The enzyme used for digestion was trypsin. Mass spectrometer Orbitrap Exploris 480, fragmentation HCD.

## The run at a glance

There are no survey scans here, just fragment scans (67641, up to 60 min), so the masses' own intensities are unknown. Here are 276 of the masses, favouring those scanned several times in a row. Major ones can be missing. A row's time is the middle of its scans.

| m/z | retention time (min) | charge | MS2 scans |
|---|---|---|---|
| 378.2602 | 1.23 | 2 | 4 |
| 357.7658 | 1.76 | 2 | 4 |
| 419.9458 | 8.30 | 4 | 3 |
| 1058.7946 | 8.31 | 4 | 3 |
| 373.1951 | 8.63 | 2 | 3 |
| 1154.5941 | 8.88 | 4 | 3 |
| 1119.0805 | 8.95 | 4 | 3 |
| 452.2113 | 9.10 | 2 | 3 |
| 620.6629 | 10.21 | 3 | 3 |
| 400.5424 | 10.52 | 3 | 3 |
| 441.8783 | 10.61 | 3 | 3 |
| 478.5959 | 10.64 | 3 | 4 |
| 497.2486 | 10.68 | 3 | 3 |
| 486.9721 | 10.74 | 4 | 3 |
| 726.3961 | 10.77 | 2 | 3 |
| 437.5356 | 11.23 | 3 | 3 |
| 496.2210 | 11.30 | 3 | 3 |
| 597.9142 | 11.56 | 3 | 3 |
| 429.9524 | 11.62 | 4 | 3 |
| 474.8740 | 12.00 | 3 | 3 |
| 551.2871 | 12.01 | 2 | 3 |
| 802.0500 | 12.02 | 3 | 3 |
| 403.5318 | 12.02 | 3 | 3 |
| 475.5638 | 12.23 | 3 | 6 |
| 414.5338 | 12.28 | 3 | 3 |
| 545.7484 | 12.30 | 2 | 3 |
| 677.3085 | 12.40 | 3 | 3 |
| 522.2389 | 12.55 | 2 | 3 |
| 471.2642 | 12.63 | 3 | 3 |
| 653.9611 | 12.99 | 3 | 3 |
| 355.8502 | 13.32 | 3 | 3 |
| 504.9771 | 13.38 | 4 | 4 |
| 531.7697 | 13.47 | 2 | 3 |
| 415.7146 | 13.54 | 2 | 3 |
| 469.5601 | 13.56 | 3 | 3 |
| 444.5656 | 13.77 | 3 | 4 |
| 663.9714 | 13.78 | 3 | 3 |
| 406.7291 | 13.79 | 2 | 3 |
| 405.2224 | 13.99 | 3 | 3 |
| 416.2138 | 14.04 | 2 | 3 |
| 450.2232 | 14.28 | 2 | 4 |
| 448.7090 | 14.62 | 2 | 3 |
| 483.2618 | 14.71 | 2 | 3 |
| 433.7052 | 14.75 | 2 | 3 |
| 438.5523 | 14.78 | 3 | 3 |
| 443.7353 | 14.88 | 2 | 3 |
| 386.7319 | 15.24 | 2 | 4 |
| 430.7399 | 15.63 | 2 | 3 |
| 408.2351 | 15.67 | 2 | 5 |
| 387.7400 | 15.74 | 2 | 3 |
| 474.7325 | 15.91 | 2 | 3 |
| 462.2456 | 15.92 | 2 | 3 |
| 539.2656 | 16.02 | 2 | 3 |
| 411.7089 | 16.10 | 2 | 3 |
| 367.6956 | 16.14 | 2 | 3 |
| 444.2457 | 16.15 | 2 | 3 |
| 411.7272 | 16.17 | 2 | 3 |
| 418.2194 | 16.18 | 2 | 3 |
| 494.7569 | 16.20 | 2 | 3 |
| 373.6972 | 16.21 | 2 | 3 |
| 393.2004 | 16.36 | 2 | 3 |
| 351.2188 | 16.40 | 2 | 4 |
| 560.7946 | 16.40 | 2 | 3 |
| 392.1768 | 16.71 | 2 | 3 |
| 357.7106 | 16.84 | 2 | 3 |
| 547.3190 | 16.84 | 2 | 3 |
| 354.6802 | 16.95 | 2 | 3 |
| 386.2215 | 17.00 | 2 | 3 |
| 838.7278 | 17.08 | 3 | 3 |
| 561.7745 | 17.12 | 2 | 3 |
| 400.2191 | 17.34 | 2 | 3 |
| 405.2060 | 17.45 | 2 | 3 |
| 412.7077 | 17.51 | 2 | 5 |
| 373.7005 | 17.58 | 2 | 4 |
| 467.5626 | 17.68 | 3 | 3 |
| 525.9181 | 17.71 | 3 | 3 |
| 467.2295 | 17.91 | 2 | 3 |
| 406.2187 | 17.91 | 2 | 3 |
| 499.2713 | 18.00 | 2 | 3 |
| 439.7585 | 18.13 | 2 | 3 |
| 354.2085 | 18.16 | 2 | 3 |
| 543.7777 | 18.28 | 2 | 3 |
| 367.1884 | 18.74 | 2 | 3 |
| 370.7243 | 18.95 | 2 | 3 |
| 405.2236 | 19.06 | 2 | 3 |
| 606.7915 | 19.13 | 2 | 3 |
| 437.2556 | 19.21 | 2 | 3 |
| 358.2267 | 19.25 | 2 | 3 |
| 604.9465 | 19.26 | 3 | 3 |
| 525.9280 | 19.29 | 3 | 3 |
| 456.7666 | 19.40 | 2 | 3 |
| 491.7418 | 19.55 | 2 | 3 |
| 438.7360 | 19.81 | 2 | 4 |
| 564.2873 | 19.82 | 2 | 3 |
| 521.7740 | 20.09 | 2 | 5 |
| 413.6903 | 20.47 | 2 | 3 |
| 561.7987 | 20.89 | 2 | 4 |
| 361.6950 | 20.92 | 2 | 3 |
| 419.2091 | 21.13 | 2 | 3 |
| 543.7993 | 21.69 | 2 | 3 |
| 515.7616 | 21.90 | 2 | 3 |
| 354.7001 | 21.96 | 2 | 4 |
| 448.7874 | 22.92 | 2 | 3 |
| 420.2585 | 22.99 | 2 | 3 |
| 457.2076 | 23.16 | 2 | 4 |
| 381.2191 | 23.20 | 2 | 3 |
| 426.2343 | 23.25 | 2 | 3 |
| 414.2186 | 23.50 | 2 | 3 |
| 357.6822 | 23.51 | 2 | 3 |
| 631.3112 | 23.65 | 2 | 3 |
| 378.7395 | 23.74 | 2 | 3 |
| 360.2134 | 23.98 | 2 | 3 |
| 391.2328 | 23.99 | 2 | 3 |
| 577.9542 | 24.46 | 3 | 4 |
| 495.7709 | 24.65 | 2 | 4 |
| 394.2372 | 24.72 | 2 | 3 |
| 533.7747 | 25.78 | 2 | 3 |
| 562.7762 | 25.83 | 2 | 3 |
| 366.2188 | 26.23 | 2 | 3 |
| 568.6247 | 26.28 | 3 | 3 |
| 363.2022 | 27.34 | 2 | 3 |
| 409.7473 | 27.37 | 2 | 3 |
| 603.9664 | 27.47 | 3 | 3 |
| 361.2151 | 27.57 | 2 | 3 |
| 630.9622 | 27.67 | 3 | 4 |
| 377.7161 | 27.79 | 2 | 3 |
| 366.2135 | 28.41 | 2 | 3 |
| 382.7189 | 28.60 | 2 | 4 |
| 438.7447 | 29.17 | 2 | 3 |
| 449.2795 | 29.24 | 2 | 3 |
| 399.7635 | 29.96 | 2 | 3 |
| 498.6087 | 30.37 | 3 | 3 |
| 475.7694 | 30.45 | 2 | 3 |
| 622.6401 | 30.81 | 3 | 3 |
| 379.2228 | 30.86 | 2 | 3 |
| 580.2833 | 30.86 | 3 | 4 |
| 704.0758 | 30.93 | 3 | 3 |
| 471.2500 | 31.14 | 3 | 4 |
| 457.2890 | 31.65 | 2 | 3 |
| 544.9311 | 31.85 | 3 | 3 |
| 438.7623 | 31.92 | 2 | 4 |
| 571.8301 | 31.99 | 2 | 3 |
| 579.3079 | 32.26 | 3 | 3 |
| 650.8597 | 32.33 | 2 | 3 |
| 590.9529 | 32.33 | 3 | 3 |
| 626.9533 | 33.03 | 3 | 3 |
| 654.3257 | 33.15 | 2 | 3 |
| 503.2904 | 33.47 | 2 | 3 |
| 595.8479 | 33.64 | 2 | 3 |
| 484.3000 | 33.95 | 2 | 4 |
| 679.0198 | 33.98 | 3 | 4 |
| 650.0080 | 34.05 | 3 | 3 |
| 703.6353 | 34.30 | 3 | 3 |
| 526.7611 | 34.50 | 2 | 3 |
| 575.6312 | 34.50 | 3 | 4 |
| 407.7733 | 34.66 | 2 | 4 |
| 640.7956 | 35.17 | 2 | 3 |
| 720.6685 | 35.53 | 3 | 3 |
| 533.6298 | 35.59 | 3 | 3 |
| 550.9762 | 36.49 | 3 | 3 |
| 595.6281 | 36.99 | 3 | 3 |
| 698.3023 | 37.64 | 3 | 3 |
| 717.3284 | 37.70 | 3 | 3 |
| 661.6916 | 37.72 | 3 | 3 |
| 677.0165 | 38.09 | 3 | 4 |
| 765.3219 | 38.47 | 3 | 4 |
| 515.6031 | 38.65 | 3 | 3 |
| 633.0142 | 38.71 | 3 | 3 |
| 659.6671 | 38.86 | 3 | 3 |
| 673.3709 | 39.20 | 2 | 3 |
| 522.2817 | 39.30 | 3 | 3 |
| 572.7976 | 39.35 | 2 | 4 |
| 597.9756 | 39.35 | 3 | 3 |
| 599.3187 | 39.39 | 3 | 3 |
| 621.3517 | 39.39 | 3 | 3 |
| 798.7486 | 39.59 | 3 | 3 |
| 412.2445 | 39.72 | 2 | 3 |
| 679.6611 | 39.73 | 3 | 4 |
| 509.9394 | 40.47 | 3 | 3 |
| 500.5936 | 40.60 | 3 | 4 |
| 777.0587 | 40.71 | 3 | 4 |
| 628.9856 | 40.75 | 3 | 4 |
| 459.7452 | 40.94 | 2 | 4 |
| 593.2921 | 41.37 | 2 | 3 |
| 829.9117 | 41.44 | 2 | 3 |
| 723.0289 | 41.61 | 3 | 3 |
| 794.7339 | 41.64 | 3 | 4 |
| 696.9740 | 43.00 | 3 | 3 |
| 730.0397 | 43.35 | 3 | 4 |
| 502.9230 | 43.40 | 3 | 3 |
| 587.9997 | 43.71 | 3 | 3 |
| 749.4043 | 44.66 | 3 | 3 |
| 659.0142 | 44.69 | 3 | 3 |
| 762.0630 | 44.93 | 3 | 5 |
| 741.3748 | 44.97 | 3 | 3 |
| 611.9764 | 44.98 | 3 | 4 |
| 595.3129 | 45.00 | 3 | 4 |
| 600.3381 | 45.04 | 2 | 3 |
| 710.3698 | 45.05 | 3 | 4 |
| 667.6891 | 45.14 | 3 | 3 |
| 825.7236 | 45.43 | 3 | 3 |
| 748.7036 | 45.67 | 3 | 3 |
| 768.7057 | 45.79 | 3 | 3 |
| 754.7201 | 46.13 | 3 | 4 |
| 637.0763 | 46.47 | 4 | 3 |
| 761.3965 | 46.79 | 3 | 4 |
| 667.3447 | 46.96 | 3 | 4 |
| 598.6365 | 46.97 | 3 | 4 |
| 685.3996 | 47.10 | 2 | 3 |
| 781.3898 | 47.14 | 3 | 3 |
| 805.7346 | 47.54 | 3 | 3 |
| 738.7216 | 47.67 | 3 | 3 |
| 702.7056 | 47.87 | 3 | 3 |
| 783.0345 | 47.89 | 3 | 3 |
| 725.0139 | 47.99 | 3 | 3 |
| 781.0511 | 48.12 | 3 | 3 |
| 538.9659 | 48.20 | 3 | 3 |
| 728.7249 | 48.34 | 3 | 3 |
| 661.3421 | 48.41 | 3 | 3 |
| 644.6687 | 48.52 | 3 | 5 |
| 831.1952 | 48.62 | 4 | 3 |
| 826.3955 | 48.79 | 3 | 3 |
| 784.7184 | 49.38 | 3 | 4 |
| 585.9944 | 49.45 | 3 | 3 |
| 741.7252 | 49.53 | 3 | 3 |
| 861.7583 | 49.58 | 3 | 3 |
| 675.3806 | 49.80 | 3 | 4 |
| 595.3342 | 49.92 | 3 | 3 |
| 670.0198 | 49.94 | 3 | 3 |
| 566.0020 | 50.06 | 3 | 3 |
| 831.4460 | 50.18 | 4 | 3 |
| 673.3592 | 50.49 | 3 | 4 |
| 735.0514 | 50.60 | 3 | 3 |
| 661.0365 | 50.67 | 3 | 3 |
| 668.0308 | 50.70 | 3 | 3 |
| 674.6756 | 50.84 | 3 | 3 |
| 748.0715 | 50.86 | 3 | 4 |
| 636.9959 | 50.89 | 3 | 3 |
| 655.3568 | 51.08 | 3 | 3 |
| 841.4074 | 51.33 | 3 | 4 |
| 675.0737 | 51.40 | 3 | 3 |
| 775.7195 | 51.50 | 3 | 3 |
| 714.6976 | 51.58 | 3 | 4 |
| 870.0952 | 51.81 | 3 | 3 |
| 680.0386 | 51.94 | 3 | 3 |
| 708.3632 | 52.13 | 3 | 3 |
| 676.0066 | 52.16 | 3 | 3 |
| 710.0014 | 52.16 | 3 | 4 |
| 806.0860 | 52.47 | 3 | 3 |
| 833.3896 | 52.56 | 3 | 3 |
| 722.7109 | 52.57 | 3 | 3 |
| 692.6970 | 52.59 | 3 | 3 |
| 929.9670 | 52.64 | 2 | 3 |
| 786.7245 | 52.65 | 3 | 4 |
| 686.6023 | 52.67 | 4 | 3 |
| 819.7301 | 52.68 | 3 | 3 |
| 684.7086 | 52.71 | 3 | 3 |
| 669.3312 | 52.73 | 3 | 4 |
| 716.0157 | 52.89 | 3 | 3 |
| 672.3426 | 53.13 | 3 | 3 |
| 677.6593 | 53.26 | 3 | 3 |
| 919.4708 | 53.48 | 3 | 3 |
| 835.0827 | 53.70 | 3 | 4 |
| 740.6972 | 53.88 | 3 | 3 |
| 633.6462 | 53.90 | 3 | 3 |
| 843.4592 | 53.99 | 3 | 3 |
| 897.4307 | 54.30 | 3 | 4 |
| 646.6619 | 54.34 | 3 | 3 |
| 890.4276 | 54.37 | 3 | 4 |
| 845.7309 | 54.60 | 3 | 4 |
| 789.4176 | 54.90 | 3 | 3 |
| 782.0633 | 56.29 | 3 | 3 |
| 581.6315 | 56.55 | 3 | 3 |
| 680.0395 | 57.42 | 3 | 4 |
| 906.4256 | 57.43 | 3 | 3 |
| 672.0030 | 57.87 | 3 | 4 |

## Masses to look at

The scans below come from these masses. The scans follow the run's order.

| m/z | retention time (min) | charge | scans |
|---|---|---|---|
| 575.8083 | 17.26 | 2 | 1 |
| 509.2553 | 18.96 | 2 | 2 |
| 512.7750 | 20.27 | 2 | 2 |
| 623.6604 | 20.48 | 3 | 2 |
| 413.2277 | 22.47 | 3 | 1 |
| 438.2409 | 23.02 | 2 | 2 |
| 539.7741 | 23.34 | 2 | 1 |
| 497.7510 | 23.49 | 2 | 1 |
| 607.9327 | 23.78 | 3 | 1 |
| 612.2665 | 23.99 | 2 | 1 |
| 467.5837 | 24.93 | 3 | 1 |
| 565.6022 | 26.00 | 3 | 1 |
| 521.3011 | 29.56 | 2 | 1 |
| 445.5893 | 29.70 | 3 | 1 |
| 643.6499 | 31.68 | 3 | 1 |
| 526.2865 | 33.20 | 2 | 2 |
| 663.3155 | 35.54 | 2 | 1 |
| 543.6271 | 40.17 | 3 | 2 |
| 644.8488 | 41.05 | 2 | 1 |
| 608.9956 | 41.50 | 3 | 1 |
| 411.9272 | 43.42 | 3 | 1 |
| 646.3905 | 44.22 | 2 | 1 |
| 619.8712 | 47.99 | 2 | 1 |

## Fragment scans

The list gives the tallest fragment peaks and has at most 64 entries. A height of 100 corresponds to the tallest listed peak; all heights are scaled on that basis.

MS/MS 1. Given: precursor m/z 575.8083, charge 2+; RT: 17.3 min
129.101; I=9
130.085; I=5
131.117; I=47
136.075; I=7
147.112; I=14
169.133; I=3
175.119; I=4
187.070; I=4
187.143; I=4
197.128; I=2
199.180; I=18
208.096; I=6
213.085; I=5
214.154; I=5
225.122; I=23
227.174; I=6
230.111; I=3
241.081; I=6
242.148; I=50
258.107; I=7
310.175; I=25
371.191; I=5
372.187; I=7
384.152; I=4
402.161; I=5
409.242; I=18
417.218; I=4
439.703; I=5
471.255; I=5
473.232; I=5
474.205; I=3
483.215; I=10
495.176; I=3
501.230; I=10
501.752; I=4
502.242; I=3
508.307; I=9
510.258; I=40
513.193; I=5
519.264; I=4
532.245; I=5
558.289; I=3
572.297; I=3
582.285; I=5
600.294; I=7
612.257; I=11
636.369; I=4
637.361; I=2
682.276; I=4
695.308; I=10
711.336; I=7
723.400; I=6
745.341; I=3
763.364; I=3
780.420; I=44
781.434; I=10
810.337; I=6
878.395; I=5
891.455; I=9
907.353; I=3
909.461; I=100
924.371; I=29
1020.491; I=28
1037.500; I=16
Peak labels:
y1	147.11
y2	310.18
y3	409.24
y4	508.31
y5	636.37
y6	723.40
y7	780.42
y8	909.46
y9 2+	519.26
b2	242.15
b3	371.19
y1-H2O	129.10
y1-NH3	130.09
y8-H2O	891.46
y9-NH3	1020.49
y9-H2O 2+	510.26
b2-NH3	225.12
a2	214.15
EG internal	187.07
QE-CO internal	230.11
QE internal	258.11
GSQV internal	372.19
QEGS internal	402.16
imm Y	136.08
Suggested sequence: IQEGSQVVYK (prob. 99%)

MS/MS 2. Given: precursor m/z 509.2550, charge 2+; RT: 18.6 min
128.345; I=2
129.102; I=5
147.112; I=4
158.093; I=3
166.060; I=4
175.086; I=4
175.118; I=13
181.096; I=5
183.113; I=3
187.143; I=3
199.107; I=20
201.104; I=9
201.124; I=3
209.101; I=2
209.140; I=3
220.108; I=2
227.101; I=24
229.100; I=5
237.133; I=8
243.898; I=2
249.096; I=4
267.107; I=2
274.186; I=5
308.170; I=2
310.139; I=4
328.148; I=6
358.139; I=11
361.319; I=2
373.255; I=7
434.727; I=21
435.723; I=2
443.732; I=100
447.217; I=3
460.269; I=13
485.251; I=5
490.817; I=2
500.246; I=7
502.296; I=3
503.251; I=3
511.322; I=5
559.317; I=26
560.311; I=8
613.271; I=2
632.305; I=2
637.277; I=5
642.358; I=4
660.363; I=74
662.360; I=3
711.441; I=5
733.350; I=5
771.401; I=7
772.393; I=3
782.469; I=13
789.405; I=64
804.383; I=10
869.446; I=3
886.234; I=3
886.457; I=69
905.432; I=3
Peak labels:
y1	175.12
y2	274.19
y3	373.26
y4	502.30
y5	559.32
y6	660.36
y7	789.41
y8	886.46
y8 2+	443.73
b2	229.10
b3	358.14
y1-NH3	158.09
y6-H2O	642.36
y7-H2O	771.40
y8-H2O 2+	434.73
a2	201.10
prec-H2O 2+	500.25
PE-CO internal	199.11
PE internal	227.10
PET-H2O internal	310.14
PET internal	328.15
Suggested sequence: MPETGEVVR (prob. 99%)

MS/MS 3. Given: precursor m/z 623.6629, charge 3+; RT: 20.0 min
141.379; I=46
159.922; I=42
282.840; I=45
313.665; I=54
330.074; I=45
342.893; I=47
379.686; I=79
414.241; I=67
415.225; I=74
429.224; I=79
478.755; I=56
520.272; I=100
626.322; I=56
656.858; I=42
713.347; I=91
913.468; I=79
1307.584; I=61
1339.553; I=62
Peak labels:
y4	414.24
y6	626.32
y6 2+	313.67
y7	713.35
y9	913.47
b8 2+	379.69
b9 2+	429.22
b10 2+	478.76
b11-H2O 2+	520.27
Suggested sequence: AQHGAHVGVVTVSPDAPAR (prob. 90%)

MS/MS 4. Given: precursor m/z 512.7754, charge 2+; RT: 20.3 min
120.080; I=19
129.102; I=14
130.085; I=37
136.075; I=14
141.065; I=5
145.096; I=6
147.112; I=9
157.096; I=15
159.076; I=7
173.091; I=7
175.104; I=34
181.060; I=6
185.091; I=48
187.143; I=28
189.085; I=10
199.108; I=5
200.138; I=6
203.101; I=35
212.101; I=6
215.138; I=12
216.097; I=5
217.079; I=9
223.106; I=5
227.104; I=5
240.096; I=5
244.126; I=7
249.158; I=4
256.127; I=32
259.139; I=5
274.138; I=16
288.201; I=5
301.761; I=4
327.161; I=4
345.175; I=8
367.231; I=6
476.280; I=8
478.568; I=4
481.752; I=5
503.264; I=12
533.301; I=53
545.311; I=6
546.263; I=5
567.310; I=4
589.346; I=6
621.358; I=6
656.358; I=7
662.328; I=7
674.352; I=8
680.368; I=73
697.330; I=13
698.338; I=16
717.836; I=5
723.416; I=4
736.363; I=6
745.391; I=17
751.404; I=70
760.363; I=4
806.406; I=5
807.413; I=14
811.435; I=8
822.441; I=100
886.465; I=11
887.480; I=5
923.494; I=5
Peak labels:
y4	476.28
y5	533.30
y6	680.37
y7	751.40
y8	822.44
y9	923.49
b2	203.10
b3	274.14
b4	345.18
y2-NH3	259.14
b2-H2O	185.09
b3-H2O	256.13
b4-H2O	327.16
a2	175.10
GT-H2O internal	141.07
TA-CO internal	145.10
GT internal	159.08
TA internal	173.09
TAA internal	244.13
imm F	120.08
Suggested sequence: TTAAFGTVTR (prob. 99%)

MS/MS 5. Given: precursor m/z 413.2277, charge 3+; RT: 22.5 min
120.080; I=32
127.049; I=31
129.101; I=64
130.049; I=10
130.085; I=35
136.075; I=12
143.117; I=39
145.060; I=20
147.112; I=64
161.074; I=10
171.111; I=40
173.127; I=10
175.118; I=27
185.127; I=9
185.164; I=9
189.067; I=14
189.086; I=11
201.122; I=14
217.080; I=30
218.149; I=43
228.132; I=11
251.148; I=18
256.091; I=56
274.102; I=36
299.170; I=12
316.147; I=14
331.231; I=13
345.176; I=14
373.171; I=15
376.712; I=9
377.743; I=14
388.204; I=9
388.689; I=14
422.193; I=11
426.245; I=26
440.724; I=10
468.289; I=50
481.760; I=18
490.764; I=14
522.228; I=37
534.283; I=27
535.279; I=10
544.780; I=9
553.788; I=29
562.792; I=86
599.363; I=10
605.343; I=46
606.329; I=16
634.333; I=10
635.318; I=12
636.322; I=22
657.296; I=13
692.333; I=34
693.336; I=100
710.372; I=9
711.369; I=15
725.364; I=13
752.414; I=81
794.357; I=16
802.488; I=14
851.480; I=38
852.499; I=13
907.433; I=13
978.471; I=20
Peak labels:
y1	147.11
y2	218.15
y3	331.23
y4	468.29
y5	605.34
y6	752.41
y6 2+	376.71
y7	851.48
y7 2+	426.25
y8 2+	490.76
y9 2+	534.28
y10 2+	562.79
b2	171.11
b8	907.43
y1-H2O	129.10
y1-NH3	130.09
y2-NH3	201.12
y8-H2O 2+	481.76
y10-H2O 2+	553.79
a2	143.12
GS-H2O internal	127.05
GS internal	145.06
LA internal	185.13
SE-CO internal	189.09
SE internal	217.08
HL internal	251.15
GSE-H2O internal	256.09
GSE internal	274.10
SEV internal	316.15
GSEV internal	373.17
HHL internal	388.20
FHH internal	422.19
imm F	120.08
Suggested sequence: IGSEVFHHLAK (prob. 99%)

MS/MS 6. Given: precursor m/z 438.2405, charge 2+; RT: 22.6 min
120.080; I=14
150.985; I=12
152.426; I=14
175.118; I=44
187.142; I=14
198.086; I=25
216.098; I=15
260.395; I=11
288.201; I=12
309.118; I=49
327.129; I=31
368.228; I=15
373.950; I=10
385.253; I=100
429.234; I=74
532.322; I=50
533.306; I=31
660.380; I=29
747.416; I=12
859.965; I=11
Peak labels:
y1	175.12
y2	288.20
y3	385.25
y4	532.32
y5	660.38
y6	747.42
b2	216.10
y3-NH3	368.23
b2-H2O	198.09
b3-NH3	327.13
prec-H2O 2+	429.23
imm F	120.08
Suggested sequence: QSQFPLR (prob. 99%)

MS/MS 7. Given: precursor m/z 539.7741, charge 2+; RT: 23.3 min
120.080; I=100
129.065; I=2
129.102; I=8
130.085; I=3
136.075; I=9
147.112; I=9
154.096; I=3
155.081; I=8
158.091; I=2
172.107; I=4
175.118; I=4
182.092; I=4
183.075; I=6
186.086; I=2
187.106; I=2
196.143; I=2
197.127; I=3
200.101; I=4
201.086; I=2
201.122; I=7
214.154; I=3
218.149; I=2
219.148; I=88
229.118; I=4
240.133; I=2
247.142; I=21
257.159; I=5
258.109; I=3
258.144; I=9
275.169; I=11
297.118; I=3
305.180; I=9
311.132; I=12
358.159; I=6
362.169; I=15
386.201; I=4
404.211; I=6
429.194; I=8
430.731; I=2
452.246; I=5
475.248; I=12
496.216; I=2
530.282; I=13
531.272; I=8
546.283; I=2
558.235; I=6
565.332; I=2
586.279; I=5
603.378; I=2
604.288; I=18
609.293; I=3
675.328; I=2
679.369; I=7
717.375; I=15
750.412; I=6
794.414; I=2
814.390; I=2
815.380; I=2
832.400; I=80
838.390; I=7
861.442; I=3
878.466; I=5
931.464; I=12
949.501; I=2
Peak labels:
y1	147.11
y2	275.17
y3	404.21
y6	717.38
y7	832.40
y8	931.46
b2	247.14
b3	362.17
b4	475.25
b5	604.29
b6	675.33
y1-H2O	129.10
y1-NH3	130.09
y2-H2O	257.16
y2-NH3	258.14
y3-H2O	386.20
y7-H2O	814.39
y7-NH3	815.38
b5-H2O	586.28
a2	219.15
EA-H2O internal	183.08
EA internal	201.09
DI-CO internal	201.12
DI internal	229.12
DIE internal	358.16
DIEA internal	429.19
imm F	120.08
Suggested sequence: FVDIEAEQK (prob. 99%)

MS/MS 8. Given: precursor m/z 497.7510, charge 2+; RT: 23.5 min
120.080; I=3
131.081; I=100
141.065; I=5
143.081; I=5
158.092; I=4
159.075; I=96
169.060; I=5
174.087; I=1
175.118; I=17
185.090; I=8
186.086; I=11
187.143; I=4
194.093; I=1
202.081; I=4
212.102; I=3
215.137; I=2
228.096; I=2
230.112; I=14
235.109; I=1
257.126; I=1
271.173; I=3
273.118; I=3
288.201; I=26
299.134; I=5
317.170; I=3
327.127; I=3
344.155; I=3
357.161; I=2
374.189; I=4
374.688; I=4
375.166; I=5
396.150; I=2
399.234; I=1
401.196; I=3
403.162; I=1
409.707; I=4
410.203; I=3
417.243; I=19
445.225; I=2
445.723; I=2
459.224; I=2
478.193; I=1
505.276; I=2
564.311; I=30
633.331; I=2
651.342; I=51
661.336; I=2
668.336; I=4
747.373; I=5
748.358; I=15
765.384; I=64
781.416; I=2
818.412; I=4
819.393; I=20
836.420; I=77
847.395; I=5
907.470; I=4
Peak labels:
y1	175.12
y2	288.20
y3	417.24
y4	564.31
y5	651.34
y6	765.38
y7	836.42
b2	159.08
b3	230.11
b4	344.16
y1-NH3	158.09
y2-NH3	271.17
y3-H2O	399.23
y5-H2O	633.33
y5-H2O 2+	317.17
y6-H2O	747.37
y6-NH3	748.36
y6-H2O 2+	374.19
y7-H2O	818.41
y7-NH3	819.39
y7-H2O 2+	409.71
y7-NH3 2+	410.20
y8-H2O 2+	445.23
y8-NH3 2+	445.72
b2-H2O	141.07
b3-H2O	212.10
b4-NH3	327.13
a2	131.08
AA internal	143.08
NS-CO internal	174.09
AN internal	186.09
NS internal	202.08
ANS internal	273.12
NSFE internal	478.19
imm F	120.08
Suggested sequence: SAANSFEIR (prob. 99%)

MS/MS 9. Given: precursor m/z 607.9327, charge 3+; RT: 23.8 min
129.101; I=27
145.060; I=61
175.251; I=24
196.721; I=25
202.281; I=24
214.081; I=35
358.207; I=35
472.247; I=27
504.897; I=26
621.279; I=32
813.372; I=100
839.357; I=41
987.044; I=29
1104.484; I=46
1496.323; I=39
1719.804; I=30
Peak labels:
y3	358.21
y4	472.25
y7	813.37
y9	1104.48
y10 2+	621.28
y14 2+	839.36
b2	145.06
y1-H2O	129.10
b3-H2O	214.08
Suggested sequence: SGSAMFHYQPEDNPNK (prob. 90%)

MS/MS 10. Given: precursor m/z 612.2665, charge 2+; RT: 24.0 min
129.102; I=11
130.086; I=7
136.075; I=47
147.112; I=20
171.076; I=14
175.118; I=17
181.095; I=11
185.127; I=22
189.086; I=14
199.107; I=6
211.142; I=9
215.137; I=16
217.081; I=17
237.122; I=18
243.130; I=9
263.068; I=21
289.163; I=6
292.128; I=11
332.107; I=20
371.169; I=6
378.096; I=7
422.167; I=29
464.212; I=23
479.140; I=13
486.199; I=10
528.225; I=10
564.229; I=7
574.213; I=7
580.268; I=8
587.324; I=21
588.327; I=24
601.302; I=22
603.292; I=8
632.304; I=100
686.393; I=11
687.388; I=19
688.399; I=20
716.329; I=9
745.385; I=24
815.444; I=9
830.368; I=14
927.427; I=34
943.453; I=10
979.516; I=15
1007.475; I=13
Peak labels:
y1	147.11
y3	422.17
y5	632.30
y6	745.39
b2	217.08
b3	332.11
b4	479.14
y1-H2O	129.10
y1-NH3	130.09
y8-CH4SO	943.45
b5-CH4SO	528.23
b5-H2O	574.21
a2	189.09
prec-CH4SO 2+	580.27
DDM[Oxidation] internal	378.10
PIC[Carbamidomethyl]D internal	486.20
Suggested sequence: TDDM[Oxidation]LPIC[Carbamidomethyl]DK (prob. 99%)

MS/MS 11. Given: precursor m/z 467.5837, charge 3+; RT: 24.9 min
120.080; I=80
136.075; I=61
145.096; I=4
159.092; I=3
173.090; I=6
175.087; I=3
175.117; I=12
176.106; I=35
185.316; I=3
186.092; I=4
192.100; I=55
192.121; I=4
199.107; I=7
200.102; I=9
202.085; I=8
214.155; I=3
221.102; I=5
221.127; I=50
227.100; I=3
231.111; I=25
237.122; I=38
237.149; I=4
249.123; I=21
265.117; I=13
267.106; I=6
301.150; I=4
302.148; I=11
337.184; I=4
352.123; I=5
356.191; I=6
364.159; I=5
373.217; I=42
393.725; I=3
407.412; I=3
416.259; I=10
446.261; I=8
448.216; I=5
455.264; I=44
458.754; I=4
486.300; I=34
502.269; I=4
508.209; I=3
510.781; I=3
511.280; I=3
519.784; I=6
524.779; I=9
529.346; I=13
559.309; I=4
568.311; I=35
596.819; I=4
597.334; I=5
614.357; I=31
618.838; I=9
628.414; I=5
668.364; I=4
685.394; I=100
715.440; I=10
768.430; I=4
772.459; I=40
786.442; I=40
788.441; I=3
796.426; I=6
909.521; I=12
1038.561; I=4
Peak labels:
y1	175.12
y3	416.26
y4	529.35
y5	628.41
y6	715.44
y7	772.46
y8	909.52
y8 2+	455.26
y9	1038.56
y9 2+	519.78
y10 2+	568.31
y11 2+	618.84
b2	265.12
y8-H2O 2+	446.26
y9-H2O 2+	510.78
y10-H2O 2+	559.31
a2	237.12
PEH internal	364.16
PEHGS internal	508.21
imm Y	136.08
y9-H2O 2+ iso1	511.28
Suggested sequence: YTPEHGSVLQIR at M+1 (prob. 99%)

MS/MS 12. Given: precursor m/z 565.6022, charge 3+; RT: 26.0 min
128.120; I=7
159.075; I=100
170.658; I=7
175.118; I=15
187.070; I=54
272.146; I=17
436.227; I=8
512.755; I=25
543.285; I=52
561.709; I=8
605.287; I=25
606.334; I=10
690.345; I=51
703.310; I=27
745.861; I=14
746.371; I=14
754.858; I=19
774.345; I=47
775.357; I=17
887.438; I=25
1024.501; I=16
Peak labels:
y1	175.12
y5	543.29
y5 2+	272.15
y6	703.31
y7	774.35
y8	887.44
y9	1024.50
y9 2+	512.76
y11 2+	605.29
y13 2+	690.35
y14 2+	754.86
b2	187.07
y14-H2O 2+	745.86
a2	159.08
LGQH internal	436.23
Suggested sequence: DAEGLGQHLAC[Carbamidomethyl]PGVDR (prob. 99%)

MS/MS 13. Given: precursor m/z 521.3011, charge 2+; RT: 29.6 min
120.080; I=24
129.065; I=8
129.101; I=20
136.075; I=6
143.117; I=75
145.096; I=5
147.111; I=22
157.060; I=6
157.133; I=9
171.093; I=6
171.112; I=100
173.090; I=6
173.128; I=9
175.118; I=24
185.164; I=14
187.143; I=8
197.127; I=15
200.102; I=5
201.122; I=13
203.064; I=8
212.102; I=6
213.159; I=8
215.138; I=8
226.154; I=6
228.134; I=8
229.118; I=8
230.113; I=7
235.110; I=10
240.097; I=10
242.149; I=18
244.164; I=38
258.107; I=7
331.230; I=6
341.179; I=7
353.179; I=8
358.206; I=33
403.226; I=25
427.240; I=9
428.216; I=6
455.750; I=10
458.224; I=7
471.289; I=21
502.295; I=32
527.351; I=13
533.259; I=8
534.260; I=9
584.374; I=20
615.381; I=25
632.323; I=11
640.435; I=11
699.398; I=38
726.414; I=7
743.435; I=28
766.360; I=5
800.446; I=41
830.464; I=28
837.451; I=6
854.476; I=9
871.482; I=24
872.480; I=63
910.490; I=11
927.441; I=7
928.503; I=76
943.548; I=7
Peak labels:
y1	147.11
y2	244.16
y3	358.21
y4	471.29
y5	584.37
y6	699.40
y7	800.45
y8	871.48
y9	928.50
b2	171.11
b3	242.15
b5	458.22
y1-H2O	129.10
y2-H2O	226.15
y3-NH3	341.18
y8-H2O 2+	427.24
y9-H2O	910.49
y9-H2O 2+	455.75
a2	143.12
GA internal	129.07
AT-CO internal	145.10
AT internal	173.09
DL-CO internal	201.12
NP internal	212.10
IN internal	228.13
DL internal	229.12
GAT internal	230.11
Suggested sequence: LGATDLINPK (prob. 99%)

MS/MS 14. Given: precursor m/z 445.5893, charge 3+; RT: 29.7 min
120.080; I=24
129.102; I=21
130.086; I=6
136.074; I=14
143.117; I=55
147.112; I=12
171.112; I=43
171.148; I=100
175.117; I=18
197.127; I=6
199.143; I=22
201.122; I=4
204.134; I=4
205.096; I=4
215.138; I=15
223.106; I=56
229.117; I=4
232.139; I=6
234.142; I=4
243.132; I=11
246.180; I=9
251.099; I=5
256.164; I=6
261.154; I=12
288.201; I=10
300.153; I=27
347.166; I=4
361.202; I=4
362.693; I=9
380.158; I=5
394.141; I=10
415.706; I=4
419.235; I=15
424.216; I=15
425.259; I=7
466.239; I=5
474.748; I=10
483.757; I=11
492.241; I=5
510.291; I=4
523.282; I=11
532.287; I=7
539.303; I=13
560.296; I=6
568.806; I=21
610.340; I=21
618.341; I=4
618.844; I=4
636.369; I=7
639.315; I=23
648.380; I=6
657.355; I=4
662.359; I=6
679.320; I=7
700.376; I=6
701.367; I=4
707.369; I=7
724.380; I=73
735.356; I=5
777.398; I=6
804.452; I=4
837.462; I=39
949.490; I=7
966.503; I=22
Peak labels:
y1	175.12
y2	288.20
y3	425.26
y4	539.30
y5	610.34
y6	724.38
y6 2+	362.69
y7	837.46
y7 2+	419.24
y8	966.50
y8 2+	483.76
y10 2+	568.81
y11 2+	618.34
b2	199.14
b3	256.16
y8-H2O 2+	474.75
y10-NH3 2+	560.30
a2	171.15
GL-CO internal	143.12
GL internal	171.11
LE-CO internal	215.14
LE internal	243.13
GLE internal	300.15
y11 2+ iso1	618.84
Suggested sequence: VVGLEINANHLR (prob. 99%)

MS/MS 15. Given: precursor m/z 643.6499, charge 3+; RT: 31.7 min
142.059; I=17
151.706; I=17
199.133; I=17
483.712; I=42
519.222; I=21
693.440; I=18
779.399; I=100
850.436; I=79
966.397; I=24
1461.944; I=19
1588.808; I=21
Peak labels:
y7	779.40
y8	850.44
b8	966.40
b8 2+	483.71
Suggested sequence: HKEESPEELAGFTEAVR (prob. 60%); or other (prob. 40%)

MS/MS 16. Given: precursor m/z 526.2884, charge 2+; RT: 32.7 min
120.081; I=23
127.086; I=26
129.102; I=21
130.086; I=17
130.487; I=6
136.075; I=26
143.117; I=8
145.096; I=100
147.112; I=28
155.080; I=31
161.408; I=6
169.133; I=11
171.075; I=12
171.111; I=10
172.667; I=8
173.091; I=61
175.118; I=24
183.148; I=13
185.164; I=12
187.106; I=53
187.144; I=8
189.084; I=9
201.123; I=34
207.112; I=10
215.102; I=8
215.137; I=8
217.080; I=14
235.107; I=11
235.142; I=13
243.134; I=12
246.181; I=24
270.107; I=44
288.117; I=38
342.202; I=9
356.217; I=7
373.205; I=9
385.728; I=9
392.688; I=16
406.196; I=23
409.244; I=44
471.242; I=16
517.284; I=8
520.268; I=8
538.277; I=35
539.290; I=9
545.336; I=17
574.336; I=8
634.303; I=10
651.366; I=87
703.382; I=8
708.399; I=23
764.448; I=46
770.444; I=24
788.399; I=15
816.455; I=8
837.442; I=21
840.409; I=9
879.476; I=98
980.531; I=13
Peak labels:
y1	147.11
y2	246.18
y3	409.24
y4	538.28
y5	651.37
y6	764.45
y7	879.48
y8	980.53
b2	173.09
b3	288.12
y1-H2O	129.10
y1-NH3	130.09
y4-H2O	520.27
b2-H2O	155.08
b3-H2O	270.11
a2	145.10
prec-H2O 2+	517.28
TD-CO internal	189.08
IE-CO internal	215.14
TD internal	217.08
IE internal	243.13
DII internal	342.20
IIE internal	356.22
IEY internal	406.20
DIIE internal	471.24
imm Y	136.08
Suggested sequence: ATDIIEYVK (prob. 99%)

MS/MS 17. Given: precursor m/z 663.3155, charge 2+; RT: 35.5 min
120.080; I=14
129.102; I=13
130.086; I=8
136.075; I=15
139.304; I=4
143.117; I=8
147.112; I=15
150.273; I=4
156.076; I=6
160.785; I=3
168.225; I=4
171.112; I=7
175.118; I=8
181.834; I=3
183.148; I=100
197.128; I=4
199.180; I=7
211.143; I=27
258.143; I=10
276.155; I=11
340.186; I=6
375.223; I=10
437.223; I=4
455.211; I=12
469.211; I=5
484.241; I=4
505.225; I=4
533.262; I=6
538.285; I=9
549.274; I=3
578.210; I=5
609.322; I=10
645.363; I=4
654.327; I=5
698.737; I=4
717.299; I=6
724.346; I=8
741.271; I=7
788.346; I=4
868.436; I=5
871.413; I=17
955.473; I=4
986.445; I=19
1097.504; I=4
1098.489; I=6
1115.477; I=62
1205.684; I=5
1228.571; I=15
Peak labels:
y1	147.11
y2	276.16
y3	375.22
y4	538.29
y5	609.32
y6	724.35
y7	871.41
y8	986.45
y9	1115.48
y10	1228.57
b2	211.14
b3	340.19
b4	455.21
b6	717.30
b7	788.35
y1-H2O	129.10
y1-NH3	130.09
y2-H2O	258.14
a2	183.15
IEDF internal	505.23
imm F	120.08
imm Y	136.08
Suggested sequence: PIEDFDAYVEK (prob. 99%)

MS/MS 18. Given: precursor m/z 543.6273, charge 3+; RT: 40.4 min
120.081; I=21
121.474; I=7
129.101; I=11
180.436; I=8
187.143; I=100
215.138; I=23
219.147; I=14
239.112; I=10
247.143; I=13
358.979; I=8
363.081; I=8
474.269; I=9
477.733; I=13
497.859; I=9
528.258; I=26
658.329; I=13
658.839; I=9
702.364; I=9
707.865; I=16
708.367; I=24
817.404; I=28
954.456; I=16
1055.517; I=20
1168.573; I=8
Peak labels:
y4	474.27
y6	702.36
y7	817.40
y8	954.46
y8 2+	477.73
y9	1055.52
y9 2+	528.26
y10	1168.57
y11 2+	658.33
y12 2+	707.87
b2	215.14
a2	187.14
VF-CO internal	219.15
TH internal	239.11
VF internal	247.14
imm F	120.08
y12 2+ iso1	708.37
Suggested sequence: TIVFITHDLDEAVR (prob. 50%); or TLVFITHDLDEAVR (prob. 50%)
The sequence fits with Ile and with Leu.

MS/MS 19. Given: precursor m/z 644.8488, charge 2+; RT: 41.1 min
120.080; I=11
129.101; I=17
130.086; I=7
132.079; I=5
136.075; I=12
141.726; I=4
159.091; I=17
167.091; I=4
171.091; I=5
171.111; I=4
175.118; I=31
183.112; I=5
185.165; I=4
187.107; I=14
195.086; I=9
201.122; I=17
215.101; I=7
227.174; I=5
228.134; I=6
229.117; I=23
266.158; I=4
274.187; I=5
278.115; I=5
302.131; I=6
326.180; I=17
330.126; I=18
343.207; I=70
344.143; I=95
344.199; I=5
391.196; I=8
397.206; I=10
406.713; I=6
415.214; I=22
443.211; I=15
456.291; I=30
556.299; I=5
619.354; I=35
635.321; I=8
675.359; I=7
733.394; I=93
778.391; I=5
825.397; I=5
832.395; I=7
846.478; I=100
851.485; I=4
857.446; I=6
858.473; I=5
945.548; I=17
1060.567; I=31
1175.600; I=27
Peak labels:
y1	175.12
y3	343.21
y4	456.29
y5	619.35
y6	733.39
y7	846.48
y8	945.55
y9	1060.57
y10	1175.60
b2	229.12
b3	344.14
b4	443.21
b5	556.30
y3-NH3	326.18
a2	201.12
a4	415.21
DV-CO internal	187.11
DV internal	215.10
LN internal	228.13
DDV internal	330.13
LNY internal	391.20
imm Y	136.08
Suggested sequence: IDDVLNYIPAR (prob. 99%)

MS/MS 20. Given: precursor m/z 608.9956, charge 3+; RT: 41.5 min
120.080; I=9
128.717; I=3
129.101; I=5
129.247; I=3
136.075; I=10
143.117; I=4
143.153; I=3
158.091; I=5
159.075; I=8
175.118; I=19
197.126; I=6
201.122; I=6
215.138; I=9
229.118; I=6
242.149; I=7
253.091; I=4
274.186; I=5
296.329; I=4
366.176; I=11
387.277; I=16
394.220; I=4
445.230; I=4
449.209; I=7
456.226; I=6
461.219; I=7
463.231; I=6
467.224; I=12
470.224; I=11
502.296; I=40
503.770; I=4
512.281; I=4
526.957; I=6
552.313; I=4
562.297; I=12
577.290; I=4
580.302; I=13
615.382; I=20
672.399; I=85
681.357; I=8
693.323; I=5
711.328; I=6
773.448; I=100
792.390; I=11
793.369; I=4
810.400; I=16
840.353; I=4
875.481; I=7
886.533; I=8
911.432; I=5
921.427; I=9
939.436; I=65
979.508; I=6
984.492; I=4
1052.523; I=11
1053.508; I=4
Peak labels:
y1	175.12
y2	274.19
y3	387.28
y4	502.30
y5	615.38
y6	672.40
y7	773.45
y8	886.53
b2	229.12
b3	366.18
b4	467.22
b5	580.30
b6	681.36
b7	810.40
b8	939.44
b8 2+	470.22
b9	1052.52
b10 2+	577.29
y1-NH3	158.09
b4-H2O	449.21
b5-H2O	562.30
b7-H2O	792.39
b8-H2O	921.43
b8-H2O 2+	461.22
a2	201.12
a5	552.31
TG internal	159.08
TI-H2O internal	197.13
TI internal	215.14
TITE internal	445.23
Suggested sequence: VEHTITEEITGIDIVR (prob. 99%)

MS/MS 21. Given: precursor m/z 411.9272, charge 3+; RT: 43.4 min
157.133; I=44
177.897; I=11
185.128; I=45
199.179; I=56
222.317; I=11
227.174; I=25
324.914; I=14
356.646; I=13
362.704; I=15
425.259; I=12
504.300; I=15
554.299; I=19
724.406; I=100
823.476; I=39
Peak labels:
y3	425.26
y4	554.30
y6	724.41
y6 2+	362.70
y7	823.48
y9 2+	504.30
b2	227.17
a2	199.18
LA-CO internal	157.13
LA internal	185.13
Suggested sequence: LLALVGLEHLR (prob. 99%)

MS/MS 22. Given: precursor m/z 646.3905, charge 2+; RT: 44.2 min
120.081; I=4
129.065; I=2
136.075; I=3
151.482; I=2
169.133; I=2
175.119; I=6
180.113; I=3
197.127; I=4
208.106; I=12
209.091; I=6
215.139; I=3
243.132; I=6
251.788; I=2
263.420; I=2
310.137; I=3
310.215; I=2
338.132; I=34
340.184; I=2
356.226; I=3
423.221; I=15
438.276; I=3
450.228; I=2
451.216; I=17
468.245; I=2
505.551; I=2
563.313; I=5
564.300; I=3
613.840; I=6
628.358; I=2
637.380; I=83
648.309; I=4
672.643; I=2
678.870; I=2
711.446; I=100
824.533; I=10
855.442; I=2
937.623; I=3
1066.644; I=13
Peak labels:
y1	175.12
y7	711.45
y7 2+	356.23
y8	824.53
b2	243.13
b3	340.18
b5	468.25
b5-H2O	450.23
b6-H2O	563.31
a2	215.14
prec-H2O 2+	637.38
GA internal	129.07
Suggested sequence: LEPGALAPLAALR (prob. 60%); or other (prob. 40%)

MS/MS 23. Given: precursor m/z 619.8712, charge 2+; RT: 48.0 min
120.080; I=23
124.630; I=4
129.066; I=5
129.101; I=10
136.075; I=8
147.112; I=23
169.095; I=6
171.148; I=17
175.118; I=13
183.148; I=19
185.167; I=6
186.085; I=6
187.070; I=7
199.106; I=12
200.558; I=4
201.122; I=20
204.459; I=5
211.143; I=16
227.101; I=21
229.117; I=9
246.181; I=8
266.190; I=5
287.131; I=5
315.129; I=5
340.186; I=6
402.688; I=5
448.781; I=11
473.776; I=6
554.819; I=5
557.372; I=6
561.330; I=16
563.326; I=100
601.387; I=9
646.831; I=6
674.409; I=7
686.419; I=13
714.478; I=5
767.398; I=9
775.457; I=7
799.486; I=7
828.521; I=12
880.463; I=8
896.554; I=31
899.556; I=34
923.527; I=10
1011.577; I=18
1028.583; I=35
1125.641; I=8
Peak labels:
y1	147.11
y2	246.18
y5	601.39
y6	714.48
y7	828.52
y8	899.56
y9	1028.58
y10	1125.64
y10 2+	563.33
b2	211.14
b3	340.19
b8	880.46
y1-H2O	129.10
y9-NH3	1011.58
y10-NH3 2+	554.82
a2	183.15
AN internal	186.09
PE-CO internal	199.11
PE internal	227.10
EAN internal	315.13
Suggested sequence: LPEANLLELVK (prob. 99%)

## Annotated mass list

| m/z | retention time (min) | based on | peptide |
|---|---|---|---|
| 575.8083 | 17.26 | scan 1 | IQEGSQVVYK |
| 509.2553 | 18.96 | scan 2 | MPETGEVVR |
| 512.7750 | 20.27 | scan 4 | TTAAFGTVTR |
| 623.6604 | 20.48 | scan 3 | AQHGAHVGVVTVSPDAPAR |
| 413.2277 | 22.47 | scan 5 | IGSEVFHHLAK |
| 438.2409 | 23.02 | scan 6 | QSQFPLR |
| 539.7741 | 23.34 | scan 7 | FVDIEAEQK |
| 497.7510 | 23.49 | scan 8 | SAANSFEIR |
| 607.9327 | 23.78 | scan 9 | SGSAMFHYQPEDNPNK |
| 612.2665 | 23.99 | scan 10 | TDDM[Oxidation]LPIC[Carbamidomethyl]DK |
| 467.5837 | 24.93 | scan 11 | YTPEHGSVLQIR at M+1 |
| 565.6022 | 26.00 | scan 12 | DAEGLGQHLAC[Carbamidomethyl]PGVDR |
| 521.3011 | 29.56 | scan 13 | LGATDLINPK |
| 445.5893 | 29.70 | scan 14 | VVGLEINANHLR |
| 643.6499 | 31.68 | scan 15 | HKEESPEELAGFTEAVR (uncertain) |
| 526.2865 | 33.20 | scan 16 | ATDIIEYVK |
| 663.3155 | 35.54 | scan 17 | PIEDFDAYVEK |
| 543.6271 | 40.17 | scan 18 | TIVFITHDLDEAVR (I or L uncertain) |
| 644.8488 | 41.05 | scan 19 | IDDVLNYIPAR |
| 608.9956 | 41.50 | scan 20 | VEHTITEEITGIDIVR |
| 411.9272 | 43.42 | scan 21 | LLALVGLEHLR |
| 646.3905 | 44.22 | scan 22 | LEPGALAPLAALR (uncertain) |
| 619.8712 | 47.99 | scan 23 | LPEANLLELVK |